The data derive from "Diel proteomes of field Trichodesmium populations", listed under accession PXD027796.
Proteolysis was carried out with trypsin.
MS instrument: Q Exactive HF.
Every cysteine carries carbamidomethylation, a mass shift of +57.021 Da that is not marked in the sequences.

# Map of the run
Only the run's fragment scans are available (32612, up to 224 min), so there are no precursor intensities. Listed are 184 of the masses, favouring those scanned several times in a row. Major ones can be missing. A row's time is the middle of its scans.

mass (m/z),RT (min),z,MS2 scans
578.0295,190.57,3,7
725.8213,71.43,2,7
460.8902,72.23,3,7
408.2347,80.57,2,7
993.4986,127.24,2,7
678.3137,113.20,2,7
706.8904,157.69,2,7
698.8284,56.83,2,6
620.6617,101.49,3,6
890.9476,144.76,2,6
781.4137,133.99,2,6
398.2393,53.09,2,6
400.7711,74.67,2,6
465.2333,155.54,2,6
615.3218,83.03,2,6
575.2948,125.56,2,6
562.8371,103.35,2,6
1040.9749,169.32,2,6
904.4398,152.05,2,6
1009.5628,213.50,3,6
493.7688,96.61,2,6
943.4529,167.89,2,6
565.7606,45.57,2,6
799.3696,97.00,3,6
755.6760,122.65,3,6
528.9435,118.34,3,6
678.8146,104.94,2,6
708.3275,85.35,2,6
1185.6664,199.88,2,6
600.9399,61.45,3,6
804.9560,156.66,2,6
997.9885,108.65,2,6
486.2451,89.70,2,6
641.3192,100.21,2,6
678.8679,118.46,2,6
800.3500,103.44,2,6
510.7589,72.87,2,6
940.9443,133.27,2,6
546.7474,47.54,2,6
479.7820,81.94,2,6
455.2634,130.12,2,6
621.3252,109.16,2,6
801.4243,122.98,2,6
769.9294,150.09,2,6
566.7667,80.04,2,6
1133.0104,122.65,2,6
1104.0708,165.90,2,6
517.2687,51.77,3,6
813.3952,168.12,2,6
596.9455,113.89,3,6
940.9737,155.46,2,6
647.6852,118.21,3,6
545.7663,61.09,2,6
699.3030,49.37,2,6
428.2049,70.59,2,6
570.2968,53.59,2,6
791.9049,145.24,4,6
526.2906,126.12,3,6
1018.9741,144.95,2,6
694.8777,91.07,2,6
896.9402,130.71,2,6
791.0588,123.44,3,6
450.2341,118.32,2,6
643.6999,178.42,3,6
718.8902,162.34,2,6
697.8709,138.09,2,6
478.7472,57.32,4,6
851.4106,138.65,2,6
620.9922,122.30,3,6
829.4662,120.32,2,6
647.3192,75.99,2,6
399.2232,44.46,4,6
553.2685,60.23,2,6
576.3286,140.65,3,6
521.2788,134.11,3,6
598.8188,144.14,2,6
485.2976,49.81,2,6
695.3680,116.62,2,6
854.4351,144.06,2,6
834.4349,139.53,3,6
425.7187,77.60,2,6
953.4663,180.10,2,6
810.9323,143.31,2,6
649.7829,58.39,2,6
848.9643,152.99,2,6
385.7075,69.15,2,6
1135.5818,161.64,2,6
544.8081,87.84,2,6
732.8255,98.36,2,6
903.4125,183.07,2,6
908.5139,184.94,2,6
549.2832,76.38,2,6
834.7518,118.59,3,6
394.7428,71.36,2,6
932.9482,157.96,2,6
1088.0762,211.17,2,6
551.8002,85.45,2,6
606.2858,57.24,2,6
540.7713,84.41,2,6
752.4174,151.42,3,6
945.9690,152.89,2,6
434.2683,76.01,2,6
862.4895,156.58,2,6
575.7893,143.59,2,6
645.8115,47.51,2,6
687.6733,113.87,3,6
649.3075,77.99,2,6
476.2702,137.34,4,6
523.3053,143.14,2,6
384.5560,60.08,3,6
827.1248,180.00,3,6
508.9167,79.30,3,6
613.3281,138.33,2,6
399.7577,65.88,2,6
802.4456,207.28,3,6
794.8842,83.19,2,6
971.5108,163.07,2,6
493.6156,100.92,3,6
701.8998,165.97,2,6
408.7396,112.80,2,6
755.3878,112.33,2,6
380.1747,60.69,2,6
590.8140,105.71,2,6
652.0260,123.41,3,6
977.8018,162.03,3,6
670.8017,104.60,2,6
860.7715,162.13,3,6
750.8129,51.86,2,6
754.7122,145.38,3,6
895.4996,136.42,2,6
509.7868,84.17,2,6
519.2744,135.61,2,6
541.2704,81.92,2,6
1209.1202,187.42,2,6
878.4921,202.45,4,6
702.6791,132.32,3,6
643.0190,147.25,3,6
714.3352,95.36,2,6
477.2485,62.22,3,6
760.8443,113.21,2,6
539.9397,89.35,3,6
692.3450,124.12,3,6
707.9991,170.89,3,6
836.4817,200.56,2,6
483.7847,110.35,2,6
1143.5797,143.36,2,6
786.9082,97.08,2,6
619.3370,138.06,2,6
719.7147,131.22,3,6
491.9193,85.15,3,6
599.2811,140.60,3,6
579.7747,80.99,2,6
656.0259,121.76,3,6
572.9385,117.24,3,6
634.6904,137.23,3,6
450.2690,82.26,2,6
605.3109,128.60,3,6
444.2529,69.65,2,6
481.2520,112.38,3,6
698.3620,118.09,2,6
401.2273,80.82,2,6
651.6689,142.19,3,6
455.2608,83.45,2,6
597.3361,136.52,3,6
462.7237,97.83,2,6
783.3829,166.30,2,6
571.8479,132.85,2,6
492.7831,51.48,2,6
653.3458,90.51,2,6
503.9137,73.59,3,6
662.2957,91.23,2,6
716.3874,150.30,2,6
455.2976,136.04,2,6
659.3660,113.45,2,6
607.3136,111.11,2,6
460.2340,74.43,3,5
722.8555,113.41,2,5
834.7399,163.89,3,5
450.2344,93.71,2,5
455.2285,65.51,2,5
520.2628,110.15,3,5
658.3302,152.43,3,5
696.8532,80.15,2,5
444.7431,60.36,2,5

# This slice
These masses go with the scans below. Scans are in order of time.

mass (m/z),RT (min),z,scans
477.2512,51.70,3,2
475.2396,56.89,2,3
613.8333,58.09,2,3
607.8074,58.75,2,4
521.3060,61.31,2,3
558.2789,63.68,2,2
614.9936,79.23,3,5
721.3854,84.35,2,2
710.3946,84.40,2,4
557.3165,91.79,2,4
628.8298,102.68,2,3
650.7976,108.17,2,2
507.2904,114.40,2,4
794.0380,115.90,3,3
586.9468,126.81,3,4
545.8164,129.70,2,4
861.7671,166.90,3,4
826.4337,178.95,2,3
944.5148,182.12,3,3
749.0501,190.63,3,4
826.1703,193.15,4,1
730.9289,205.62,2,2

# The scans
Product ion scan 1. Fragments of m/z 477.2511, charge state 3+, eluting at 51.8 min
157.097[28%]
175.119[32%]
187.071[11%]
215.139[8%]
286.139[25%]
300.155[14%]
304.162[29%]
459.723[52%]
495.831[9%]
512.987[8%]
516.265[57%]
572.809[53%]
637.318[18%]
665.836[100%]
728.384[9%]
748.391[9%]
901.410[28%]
Peptide candidates:
1. VGEIIGGSQREER (0.90)
2. VGELIGGSQREER (0.10)
Mass alone cannot separate the I and L versions.
Fragment ions under the best match: b2 (157.097); y1 (175.119); internal-GE (187.071); b3 (286.139); internal-GEI (300.155); y2 (304.162); y8²⁺ (459.723); y9²⁺ (516.265); y10²⁺ (572.809); y12²⁺ (665.836); y8-NH3 (901.410)

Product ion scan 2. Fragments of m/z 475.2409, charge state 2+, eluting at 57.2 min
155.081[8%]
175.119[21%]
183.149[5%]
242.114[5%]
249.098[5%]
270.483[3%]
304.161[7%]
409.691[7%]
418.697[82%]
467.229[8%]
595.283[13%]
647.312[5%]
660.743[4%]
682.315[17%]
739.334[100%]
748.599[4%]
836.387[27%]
Peptide candidates:
1. LPGSQYER (0.99)
Fragment ions: internal-PG (155.081); y1 (175.119); a2 (183.149); internal-PGS (242.114); y2 (304.161); y7-H2O²⁺ (409.691); y7²⁺ (418.697); y3 (467.229); y4 (595.283); y5 (682.315); y6 (739.334); y7 (836.387)

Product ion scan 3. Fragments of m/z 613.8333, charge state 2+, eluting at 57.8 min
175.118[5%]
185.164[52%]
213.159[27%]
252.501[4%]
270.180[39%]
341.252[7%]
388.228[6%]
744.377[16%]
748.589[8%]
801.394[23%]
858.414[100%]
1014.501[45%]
Peptide candidates:
1. VIGVGGGGGNAVNR (0.99)
Fragment ions: y1 (175.118); a2 (185.164); b2 (213.159); b3 (270.180); y3 (388.228); y8 (744.377); y9 (801.394); y10 (858.414); y12 (1014.501)

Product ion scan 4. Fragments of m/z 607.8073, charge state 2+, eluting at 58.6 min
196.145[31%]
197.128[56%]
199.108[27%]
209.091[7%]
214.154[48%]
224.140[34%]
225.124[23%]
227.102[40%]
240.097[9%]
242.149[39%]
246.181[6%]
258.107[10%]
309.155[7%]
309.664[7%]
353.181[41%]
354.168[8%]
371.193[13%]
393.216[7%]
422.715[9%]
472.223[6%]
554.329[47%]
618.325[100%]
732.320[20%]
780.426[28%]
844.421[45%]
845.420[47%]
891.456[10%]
Peptide candidates:
1. QLEPEPGAM(+15.99)VK (0.98)
Fragment ions: internal-EP-CO (199.108); internal-EP-H2O (209.091); a2 (214.154); b2-H2O (224.140); b2-NH3 (225.124); internal-EP (227.102); b2 (242.149); y2 (246.181); y6²⁺ (309.664); b3-H2O (353.181); b3-NH3 (354.168); b3 (371.193); y3 (393.216); y8²⁺ (422.715); internal-PGAM(+15.99)V (472.223); y6-CH4SO (554.329); y6 (618.325); y8-CH4SO (780.426); y8 (844.421); y8 13C (845.420)

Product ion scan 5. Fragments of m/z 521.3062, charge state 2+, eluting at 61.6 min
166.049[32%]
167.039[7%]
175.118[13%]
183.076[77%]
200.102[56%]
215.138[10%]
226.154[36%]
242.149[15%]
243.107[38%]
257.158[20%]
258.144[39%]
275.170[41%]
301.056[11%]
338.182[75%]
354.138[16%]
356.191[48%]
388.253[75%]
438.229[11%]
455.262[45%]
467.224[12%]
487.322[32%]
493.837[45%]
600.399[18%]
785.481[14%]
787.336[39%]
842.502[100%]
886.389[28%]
Peptide candidates:
1. AQGGQLVLQK (0.99)
Fragment ions: b2-NH3 (183.076); b2 (200.102); internal-QL (242.149); internal-QGG (243.107); y2-H2O (257.158); y2-NH3 (258.144); y2 (275.170); internal-GGQL (356.191); y3 (388.253); y4 (487.322); y5 (600.399); y7 (785.481); y8 (842.502)

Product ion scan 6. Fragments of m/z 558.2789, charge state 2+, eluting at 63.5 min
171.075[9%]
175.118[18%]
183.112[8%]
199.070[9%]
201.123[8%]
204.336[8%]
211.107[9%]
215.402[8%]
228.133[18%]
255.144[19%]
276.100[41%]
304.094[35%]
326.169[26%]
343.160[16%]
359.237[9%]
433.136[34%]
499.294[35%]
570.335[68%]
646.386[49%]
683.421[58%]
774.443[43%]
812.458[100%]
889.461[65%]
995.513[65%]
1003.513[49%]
Peptide candidates: none found

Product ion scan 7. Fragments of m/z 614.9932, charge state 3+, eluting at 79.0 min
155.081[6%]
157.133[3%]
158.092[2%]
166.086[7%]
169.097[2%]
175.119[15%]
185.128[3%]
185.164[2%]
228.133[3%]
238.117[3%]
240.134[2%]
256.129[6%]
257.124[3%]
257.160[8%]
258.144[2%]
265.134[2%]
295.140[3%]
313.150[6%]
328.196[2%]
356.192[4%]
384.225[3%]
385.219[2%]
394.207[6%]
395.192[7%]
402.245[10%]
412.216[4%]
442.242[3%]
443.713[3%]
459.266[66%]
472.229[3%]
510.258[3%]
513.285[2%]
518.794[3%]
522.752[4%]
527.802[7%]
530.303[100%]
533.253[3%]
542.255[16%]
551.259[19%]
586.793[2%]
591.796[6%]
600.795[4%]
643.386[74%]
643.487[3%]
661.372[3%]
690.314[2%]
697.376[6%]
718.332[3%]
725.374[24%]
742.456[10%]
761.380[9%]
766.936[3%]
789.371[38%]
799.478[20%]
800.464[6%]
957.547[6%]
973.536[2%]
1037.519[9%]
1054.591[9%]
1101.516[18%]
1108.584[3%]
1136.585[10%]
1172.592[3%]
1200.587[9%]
Peptide candidates:
1. VM(+15.99)M(+15.99)RPAAPGTGVIAGGAVR (0.60)
2. VMM(+15.99)RP(+15.99)AAPGTGVIAGGAVR (0.10)
3. VM(+15.99)MRP(+15.99)AAPGTGVIAGGAVR (0.05)
Positional isomers that this scan does not fully resolve.
Fragment ions under the best match: internal-PG (155.081); internal-IA-CO (157.133); y1-NH3 (158.092); internal-PA (169.097); y1 (175.119); internal-IA (185.128); internal-GAV (228.133); internal-PGT-H2O (238.117); internal-PAA (240.134); internal-PGT (256.129); internal-AGGA (257.124); y2-NH3 (257.160); internal-TGV (258.144); internal-PGTG (313.150); y3-NH3 (328.196); y4-NH3 (385.219); internal-PAAPG (394.207); b7²⁺ (395.192); y4 (402.245); internal-PGTGV (412.216); y5-NH3 (442.242); b8²⁺ (443.713); y5 (459.266); b9²⁺ (472.229); y12-H2O²⁺ (518.794); b10²⁺ (522.752); y12²⁺ (527.802); y6 (530.303); b11-H2O²⁺ (542.255); b11²⁺ (551.259); b12-H2O²⁺ (591.796); b12²⁺ (600.795); y7 (643.386); b6 (718.332); b7-CH4SO (725.374); y8 (742.456); a7 (761.380); b7 (789.371); y9 (799.478); y11 (957.547); b11-CH4SO (1037.519); y12 (1054.591); b11 (1101.516); b12-CH4SO (1136.585); a12 (1172.592); b12 (1200.587)

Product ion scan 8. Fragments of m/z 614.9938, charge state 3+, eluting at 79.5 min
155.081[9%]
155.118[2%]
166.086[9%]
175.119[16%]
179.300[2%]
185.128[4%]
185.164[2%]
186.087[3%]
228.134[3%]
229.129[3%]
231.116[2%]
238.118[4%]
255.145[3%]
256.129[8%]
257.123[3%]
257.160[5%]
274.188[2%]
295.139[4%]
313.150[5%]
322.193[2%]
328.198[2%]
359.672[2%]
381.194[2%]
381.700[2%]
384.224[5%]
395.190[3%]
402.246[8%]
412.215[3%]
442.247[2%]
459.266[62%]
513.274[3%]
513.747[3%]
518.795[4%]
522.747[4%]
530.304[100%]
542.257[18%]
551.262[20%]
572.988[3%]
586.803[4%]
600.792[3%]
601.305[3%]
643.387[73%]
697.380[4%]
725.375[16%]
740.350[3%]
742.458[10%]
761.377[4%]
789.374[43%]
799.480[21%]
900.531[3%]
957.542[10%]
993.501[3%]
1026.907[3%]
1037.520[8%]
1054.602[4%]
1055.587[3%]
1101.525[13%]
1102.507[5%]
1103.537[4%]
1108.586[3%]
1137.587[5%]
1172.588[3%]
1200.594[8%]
Peptide candidates:
1. VMM(+15.99)RP(+15.99)AAPGTGVIAGGAVR (0.35)
2. VM(+15.99)M(+15.99)RPAAPGTGVIAGGAVR (0.20)
3. VMM(+15.99)RPASPGTGVIAGGAVR (0.10)
Fragment ions under the best match: internal-PG (155.081); y1 (175.119); internal-IA (185.128); internal-AGG (186.087); internal-GAV (228.134); b2 (231.116); internal-P(+15.99)AA (256.129); internal-AGGA (257.123); y2-NH3 (257.160); y2 (274.188); internal-PGTG (313.150); y7²⁺ (322.193); y3-NH3 (328.198); b6²⁺ (359.672); b7²⁺ (395.190); y4 (402.246); internal-PGTGV (412.215); y5-NH3 (442.247); y5 (459.266); y6-NH3 (513.274); b10-H2O²⁺ (513.747); y12-H2O²⁺ (518.795); b10²⁺ (522.747); y6 (530.304); b11-H2O²⁺ (542.257); b11²⁺ (551.262); b12²⁺ (600.792); y7 (643.387); b7-CH4SO (725.375); y8 (742.458); a7 (761.377); b7 (789.374); y9 (799.480); y10 (900.531); y11 (957.542); b11-CH4SO (1037.520); y12 (1054.602); b11 (1101.525); a12 (1172.588); b12 (1200.594)

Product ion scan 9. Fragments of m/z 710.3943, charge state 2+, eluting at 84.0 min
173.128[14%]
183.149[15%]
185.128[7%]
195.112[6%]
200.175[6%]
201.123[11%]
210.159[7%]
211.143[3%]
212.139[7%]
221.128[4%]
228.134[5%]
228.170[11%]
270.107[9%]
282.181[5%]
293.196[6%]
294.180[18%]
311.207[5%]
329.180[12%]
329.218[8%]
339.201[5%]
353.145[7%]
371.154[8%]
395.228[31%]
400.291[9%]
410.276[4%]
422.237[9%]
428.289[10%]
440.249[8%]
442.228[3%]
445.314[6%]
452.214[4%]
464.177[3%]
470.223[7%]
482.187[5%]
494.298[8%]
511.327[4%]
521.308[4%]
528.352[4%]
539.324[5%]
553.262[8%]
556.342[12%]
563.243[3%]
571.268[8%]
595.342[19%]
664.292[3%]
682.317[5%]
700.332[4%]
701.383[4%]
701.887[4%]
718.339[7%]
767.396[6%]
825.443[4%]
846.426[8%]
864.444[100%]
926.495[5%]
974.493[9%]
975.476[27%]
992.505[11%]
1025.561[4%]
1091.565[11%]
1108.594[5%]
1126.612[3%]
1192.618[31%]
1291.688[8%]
Peptide candidates:
1. KVTVQPGDTVTFK (0.99)
Fragment ions: internal-VT-CO (173.128); a2 (200.175); internal-VT (201.123); b2-H2O (210.159); b2-NH3 (211.143); internal-VQ (228.134); b2 (228.170); internal-PGD (270.107); y2 (294.180); b3-H2O (311.207); internal-TVQ (329.180); b3 (329.218); internal-PGDT (371.154); y3 (395.228); a4 (400.291); b4-H2O (410.276); b4 (428.289); internal-PGDTV (470.223); y4 (494.298); a5 (528.352); b5-NH3 (539.324); b5 (556.342); internal-PGDTVT (571.268); y5 (595.342); precursor-H2O²⁺ (701.383); precursor-NH3²⁺ (701.887); y7 (767.396); b8 (825.443); y8-H2O (846.426); y8 (864.444); b9 (926.495); y9-H2O (974.493); y9-NH3 (975.476); y9 (992.505); b10 (1025.561); y10 (1091.565); b11-H2O (1108.594); b11 (1126.612); y11 (1192.618); y12 (1291.688)

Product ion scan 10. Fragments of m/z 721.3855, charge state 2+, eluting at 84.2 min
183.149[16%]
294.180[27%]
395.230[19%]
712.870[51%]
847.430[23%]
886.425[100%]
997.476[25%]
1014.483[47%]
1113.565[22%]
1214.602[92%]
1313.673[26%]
Against scan 9, the neutral mass is about 21.98 Da heavier. Shared peaks include that scan's y2 and y3. Moved by the same mass: scan 9's b8 to 847.430, y8 to 886.425, y9 to 1014.483, y10 to 1113.565, y11 to 1214.602.
Peptide candidates:
1. KVTVQPGDTVTFK with a sodium ion in place of a proton (+21.982 Da); the site is not settled (0.90)
Fragment ions: y2 (294.180); y3 (395.230); precursor-NH3²⁺ (712.870); b8 (847.430); y8 (886.425); y9-NH3 (997.476); y9 (1014.483); y10 (1113.565); y11 (1214.602); y12 (1313.673)

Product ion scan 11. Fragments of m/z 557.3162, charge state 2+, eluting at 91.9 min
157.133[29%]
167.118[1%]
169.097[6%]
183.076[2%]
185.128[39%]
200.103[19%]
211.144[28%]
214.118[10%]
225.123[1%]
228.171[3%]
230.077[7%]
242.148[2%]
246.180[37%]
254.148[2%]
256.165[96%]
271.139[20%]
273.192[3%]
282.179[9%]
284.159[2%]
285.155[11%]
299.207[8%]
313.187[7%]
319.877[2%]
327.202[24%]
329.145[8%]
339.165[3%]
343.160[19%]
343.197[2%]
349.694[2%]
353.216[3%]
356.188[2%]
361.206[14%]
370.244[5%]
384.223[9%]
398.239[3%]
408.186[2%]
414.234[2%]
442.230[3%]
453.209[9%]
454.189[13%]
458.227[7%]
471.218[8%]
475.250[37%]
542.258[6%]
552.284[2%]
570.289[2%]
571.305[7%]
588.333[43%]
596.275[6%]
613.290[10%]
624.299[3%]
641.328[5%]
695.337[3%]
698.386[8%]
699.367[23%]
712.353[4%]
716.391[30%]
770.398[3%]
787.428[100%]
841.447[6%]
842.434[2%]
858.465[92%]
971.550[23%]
Peptide candidates: no reliable match

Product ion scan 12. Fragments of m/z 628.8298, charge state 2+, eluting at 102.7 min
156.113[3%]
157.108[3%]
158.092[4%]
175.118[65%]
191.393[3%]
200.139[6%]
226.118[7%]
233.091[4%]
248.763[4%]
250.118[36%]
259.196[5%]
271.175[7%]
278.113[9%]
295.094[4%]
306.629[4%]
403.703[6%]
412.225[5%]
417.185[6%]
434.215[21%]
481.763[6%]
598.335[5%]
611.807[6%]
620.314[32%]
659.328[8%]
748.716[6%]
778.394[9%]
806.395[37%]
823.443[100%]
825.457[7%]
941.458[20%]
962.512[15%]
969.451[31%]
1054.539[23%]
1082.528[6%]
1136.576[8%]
Peptide candidates:
1. NYRPQFYIR (0.99)
Fragment ions: y1-H2O (157.108); y1-NH3 (158.092); y1 (175.118); internal-PQ (226.118); a2 (250.118); y2-NH3 (271.175); b2 (278.113); b6²⁺ (403.703); y6²⁺ (412.225); b3-NH3 (417.185); b3 (434.215); y7-NH3²⁺ (481.763); y4 (598.335); precursor-NH3²⁺ (620.314); b5 (659.328); a6 (778.394); b6 (806.395); y6 (823.443); a7 (941.458); y7-NH3 (962.512); b7 (969.451); a8 (1054.539); b8 (1082.528)

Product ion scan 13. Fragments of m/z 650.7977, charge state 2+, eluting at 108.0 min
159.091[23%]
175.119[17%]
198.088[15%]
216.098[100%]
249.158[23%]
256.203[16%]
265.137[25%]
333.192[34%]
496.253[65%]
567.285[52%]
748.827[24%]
Peptide candidates:
1. TNEEM(+15.99)IAYWK (0.90)
Fragment ions: imm. W (159.091); b2-H2O (198.088); b2 (216.098); y2 (333.192); y3 (496.253); y4 (567.285)

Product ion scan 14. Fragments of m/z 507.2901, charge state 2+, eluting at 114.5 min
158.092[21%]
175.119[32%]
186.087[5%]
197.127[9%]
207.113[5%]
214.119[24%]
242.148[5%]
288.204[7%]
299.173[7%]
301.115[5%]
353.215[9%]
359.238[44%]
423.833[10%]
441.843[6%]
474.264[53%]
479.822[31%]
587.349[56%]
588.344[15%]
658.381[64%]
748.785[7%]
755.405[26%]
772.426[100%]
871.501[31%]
Peptide candidates:
1. AAVNALDALR (0.99)
Fragment ions: y1-NH3 (158.092); y1 (175.119); internal-NA (186.087); internal-VN (214.119); b3 (242.148); y2 (288.204); y3 (359.238); y4 (474.264); y5 (587.349); y6 (658.381); y7-NH3 (755.405); y7 (772.426); y8 (871.501)

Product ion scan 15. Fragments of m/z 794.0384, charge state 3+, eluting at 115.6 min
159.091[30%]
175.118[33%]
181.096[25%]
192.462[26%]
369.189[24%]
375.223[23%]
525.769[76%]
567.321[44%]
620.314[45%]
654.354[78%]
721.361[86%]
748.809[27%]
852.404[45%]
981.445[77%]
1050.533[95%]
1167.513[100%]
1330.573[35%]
Peptide candidates:
1. RPDVVSPGGNAYGEEMTATCLR (0.90)
Fragment ions: y1 (175.118); b3 (369.189); b11²⁺ (525.769); b5 (567.321); y5 (620.314); b6 (654.354); y6 (721.361); y7 (852.404); y8 (981.445); b11 (1050.533); y10 (1167.513); y11 (1330.573)

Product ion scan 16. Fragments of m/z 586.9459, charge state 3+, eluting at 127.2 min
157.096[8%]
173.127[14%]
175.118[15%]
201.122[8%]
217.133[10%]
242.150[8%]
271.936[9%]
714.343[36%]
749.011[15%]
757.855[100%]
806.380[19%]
Peptide candidates:
1. FPSSSDLESVQGSIQR plus a sodium ion in place of a proton (+21.982 Da), site not determined (0.40)
Fragment ions: internal-SI-CO (173.127); y1 (175.118); internal-SI (201.122); a2 (217.133); internal-IQ (242.150); y13²⁺ (714.343); y14²⁺ (757.855); y15²⁺ (806.380)

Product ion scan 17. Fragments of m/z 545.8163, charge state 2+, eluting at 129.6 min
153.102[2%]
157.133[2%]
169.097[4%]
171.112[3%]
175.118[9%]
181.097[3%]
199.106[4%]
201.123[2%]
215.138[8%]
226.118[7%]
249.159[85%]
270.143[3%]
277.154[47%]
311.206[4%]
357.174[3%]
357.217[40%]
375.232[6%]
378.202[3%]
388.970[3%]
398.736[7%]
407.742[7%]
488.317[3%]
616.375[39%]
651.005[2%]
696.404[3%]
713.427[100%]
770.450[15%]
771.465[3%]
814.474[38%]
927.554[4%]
Peptide candidates: unassigned

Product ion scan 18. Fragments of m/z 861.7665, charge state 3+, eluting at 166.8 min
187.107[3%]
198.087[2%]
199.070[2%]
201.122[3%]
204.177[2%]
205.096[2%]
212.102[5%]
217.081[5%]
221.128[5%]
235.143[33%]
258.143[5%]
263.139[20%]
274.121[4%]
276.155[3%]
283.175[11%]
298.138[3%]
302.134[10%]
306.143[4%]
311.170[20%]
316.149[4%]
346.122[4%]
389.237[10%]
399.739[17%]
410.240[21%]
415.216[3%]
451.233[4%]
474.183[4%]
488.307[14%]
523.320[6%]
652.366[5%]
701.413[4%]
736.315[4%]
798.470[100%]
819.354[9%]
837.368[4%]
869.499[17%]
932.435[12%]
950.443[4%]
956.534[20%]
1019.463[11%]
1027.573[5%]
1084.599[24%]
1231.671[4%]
Peptide candidates:
1. YVTDEGATLSVDTFGASAPGGVVLEK (0.99)
Fragment ions: internal-SV (187.107); internal-TD-H2O (199.070); internal-VT (201.122); internal-FG (205.096); internal-PGG (212.102); internal-TD (217.081); a2 (235.143); y2-H2O (258.143); b2 (263.139); y2 (276.155); internal-VTD-H2O (298.138); internal-SVD (302.134); internal-TFG (306.143); internal-PGGV (311.170); internal-VTD (316.149); internal-TDE (346.122); y3 (389.237); y8²⁺ (399.739); internal-PGGVV (410.240); internal-LSVD (415.216); y4 (488.307); internal-PGGVVL (523.320); y7 (701.413); b7 (736.315); y8 (798.470); b8-H2O (819.354); b8 (837.368); y9 (869.499); b9-H2O (932.435); b9 (950.443); y10 (956.534); b10-H2O (1019.463); y11 (1027.573); y12 (1084.599); y13 (1231.671)

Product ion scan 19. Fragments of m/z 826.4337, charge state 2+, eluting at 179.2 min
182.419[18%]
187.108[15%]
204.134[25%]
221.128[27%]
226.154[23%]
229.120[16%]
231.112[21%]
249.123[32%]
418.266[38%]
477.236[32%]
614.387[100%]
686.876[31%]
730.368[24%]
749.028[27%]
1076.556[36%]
Peptide candidates:
1. FTIDVSDLM(+15.99)PVTLGK (0.90)
Fragment ions: y2-NH3 (187.108); y2 (204.134); a2 (221.128); internal-ID (229.120); b2-H2O (231.112); b2 (249.123); y4 (418.266); b4 (477.236); y6 (614.387); y10 (1076.556)

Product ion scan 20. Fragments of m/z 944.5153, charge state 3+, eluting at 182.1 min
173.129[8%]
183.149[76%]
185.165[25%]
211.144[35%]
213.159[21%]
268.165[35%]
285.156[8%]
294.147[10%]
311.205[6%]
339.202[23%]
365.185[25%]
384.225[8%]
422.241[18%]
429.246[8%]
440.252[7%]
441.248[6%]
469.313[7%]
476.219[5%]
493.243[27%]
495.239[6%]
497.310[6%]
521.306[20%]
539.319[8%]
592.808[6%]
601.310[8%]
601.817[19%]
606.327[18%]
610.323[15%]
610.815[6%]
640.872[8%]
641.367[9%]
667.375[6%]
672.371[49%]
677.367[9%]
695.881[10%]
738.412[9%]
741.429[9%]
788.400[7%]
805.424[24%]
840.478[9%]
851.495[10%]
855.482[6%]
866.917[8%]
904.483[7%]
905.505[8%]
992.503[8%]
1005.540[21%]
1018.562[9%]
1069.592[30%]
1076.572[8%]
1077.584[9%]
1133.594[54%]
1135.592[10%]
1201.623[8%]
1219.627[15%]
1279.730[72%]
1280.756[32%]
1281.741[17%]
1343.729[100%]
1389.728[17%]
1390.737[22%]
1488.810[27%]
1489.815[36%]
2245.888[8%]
Peptide candidates:
1. VLNGLKETYNSLGVPIGATVQAIQAM(+15.99)K (0.99)
Fragment ions: internal-PI-CO (183.149); a2 (185.165); internal-PI (211.144); b2 (213.159); internal-PIG (268.165); internal-LNG (285.156); y2 (294.147); internal-PIGA (339.202); y3 (365.185); b4 (384.225); y4-CH4SO (429.246); internal-PIGAT (440.252); internal-QAIQ (441.248); a5 (469.313); y4-NH3 (476.219); y4 (493.243); b5 (497.310); internal-PIGATV (539.319); b11-H2O²⁺ (601.310); b11-NH3²⁺ (601.817); y5 (606.327); b11²⁺ (610.323); y13²⁺ (672.371); y6 (677.367); y7-CH4SO (741.429); y7-NH3 (788.400); y7 (805.424); b8 (855.482); y8 (904.483); b18-NH3²⁺ (905.505); y9 (1005.540); b9 (1018.562); b21-NH3²⁺ (1069.592); y10 (1076.572); y10 13C (1077.584); y11 (1133.594); b11-H2O (1201.623); b11 (1219.627); y13-CH4SO (1279.730); y13 (1343.729); b13 (1389.728); b13 13C (1390.737); b14 (1488.810); b14 13C (1489.815)

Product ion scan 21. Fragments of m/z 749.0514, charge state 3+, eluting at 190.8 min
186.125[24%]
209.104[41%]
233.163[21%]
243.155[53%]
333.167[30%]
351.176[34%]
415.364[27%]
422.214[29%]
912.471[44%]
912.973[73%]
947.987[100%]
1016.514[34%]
Peptide candidates:
1. NVHAAYTLEDFVQSLERPR (0.55)
Fragment ions: a2 (186.125); internal-HA (209.104); b3-H2O (333.167); b3 (351.176); b4 (422.214); y15²⁺ (912.471); y15²⁺ 13C (912.973); y16²⁺ (947.987); y17²⁺ (1016.514)

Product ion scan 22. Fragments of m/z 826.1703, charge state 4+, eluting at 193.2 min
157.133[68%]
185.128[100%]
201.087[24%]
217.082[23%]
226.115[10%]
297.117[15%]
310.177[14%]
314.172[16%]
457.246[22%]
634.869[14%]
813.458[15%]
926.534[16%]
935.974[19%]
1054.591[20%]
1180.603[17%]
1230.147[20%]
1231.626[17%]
Peptide candidates:
1. IAESEGQQTFNILDRTDDTLQLDKLFYK (0.90)
Fragment ions: a2 (157.133); b2 (185.128); internal-AE (201.087); internal-ES (217.082); y2 (310.177); b3 (314.172); y3 (457.246); y10²⁺ (634.869); y6 (813.458); y7 (926.534); y15²⁺ (935.974); y8 (1054.591); y20²⁺ (1230.147)

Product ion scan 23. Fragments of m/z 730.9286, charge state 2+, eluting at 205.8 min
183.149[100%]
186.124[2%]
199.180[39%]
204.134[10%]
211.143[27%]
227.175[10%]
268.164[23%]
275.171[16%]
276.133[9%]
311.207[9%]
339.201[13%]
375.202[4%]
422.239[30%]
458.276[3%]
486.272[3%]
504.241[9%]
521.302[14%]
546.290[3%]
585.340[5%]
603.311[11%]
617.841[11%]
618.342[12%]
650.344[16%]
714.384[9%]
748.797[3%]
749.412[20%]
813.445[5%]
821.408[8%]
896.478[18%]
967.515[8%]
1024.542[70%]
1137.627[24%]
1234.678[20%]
Peptide candidates:
1. IIPIGAFVEVFAGK (0.99)
Fragment ions: internal-IP-CO (183.149); y2-H2O (186.124); a2 (199.180); y2 (204.134); internal-IP (211.143); b2 (227.175); internal-PIG (268.164); y3 (275.171); internal-GAF (276.133); internal-PIGA (339.201); internal-GAFV (375.202); y4 (422.239); internal-PIGAF (486.272); y5 (521.302); internal-PIGAFV (585.340); y12²⁺ (617.841); y12²⁺ 13C (618.342); y6 (650.344); y7 (749.412); y8 (896.478); y9 (967.515); y10 (1024.542); y11 (1137.627); y12 (1234.678)

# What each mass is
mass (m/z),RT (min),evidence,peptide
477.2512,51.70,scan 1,VGEIIGGSQREER
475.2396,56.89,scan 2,LPGSQYER
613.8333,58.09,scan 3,VIGVGGGGGNAVNR
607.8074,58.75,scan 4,QLEPEPGAM(+15.99)VK
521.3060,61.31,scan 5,AQGGQLVLQK
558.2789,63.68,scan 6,no label
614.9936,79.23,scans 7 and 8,VM(+15.99)M(+15.99)RPAAPGTGVIAGGAVR (uncertain)
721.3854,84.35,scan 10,KVTVQPGDTVTFK with a sodium ion in place of a proton (+21.982 Da) (unlocalised)
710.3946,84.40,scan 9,KVTVQPGDTVTFK
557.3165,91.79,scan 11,no label
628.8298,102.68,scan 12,NYRPQFYIR
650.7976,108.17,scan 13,TNEEM(+15.99)IAYWK
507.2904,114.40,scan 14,AAVNALDALR
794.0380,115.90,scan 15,RPDVVSPGGNAYGEEMTATCLR
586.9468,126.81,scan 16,FPSSSDLESVQGSIQR with a sodium ion in place of a proton (+21.982 Da); the site is not settled (only a guess)
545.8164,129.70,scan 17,no label
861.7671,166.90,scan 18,YVTDEGATLSVDTFGASAPGGVVLEK
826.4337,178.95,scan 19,FTIDVSDLM(+15.99)PVTLGK
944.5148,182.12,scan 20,VLNGLKETYNSLGVPIGATVQAIQAM(+15.99)K
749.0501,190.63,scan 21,NVHAAYTLEDFVQSLERPR (uncertain)
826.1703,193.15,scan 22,IAESEGQQTFNILDRTDDTLQLDKLFYK
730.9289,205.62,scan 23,IIPIGAFVEVFAGK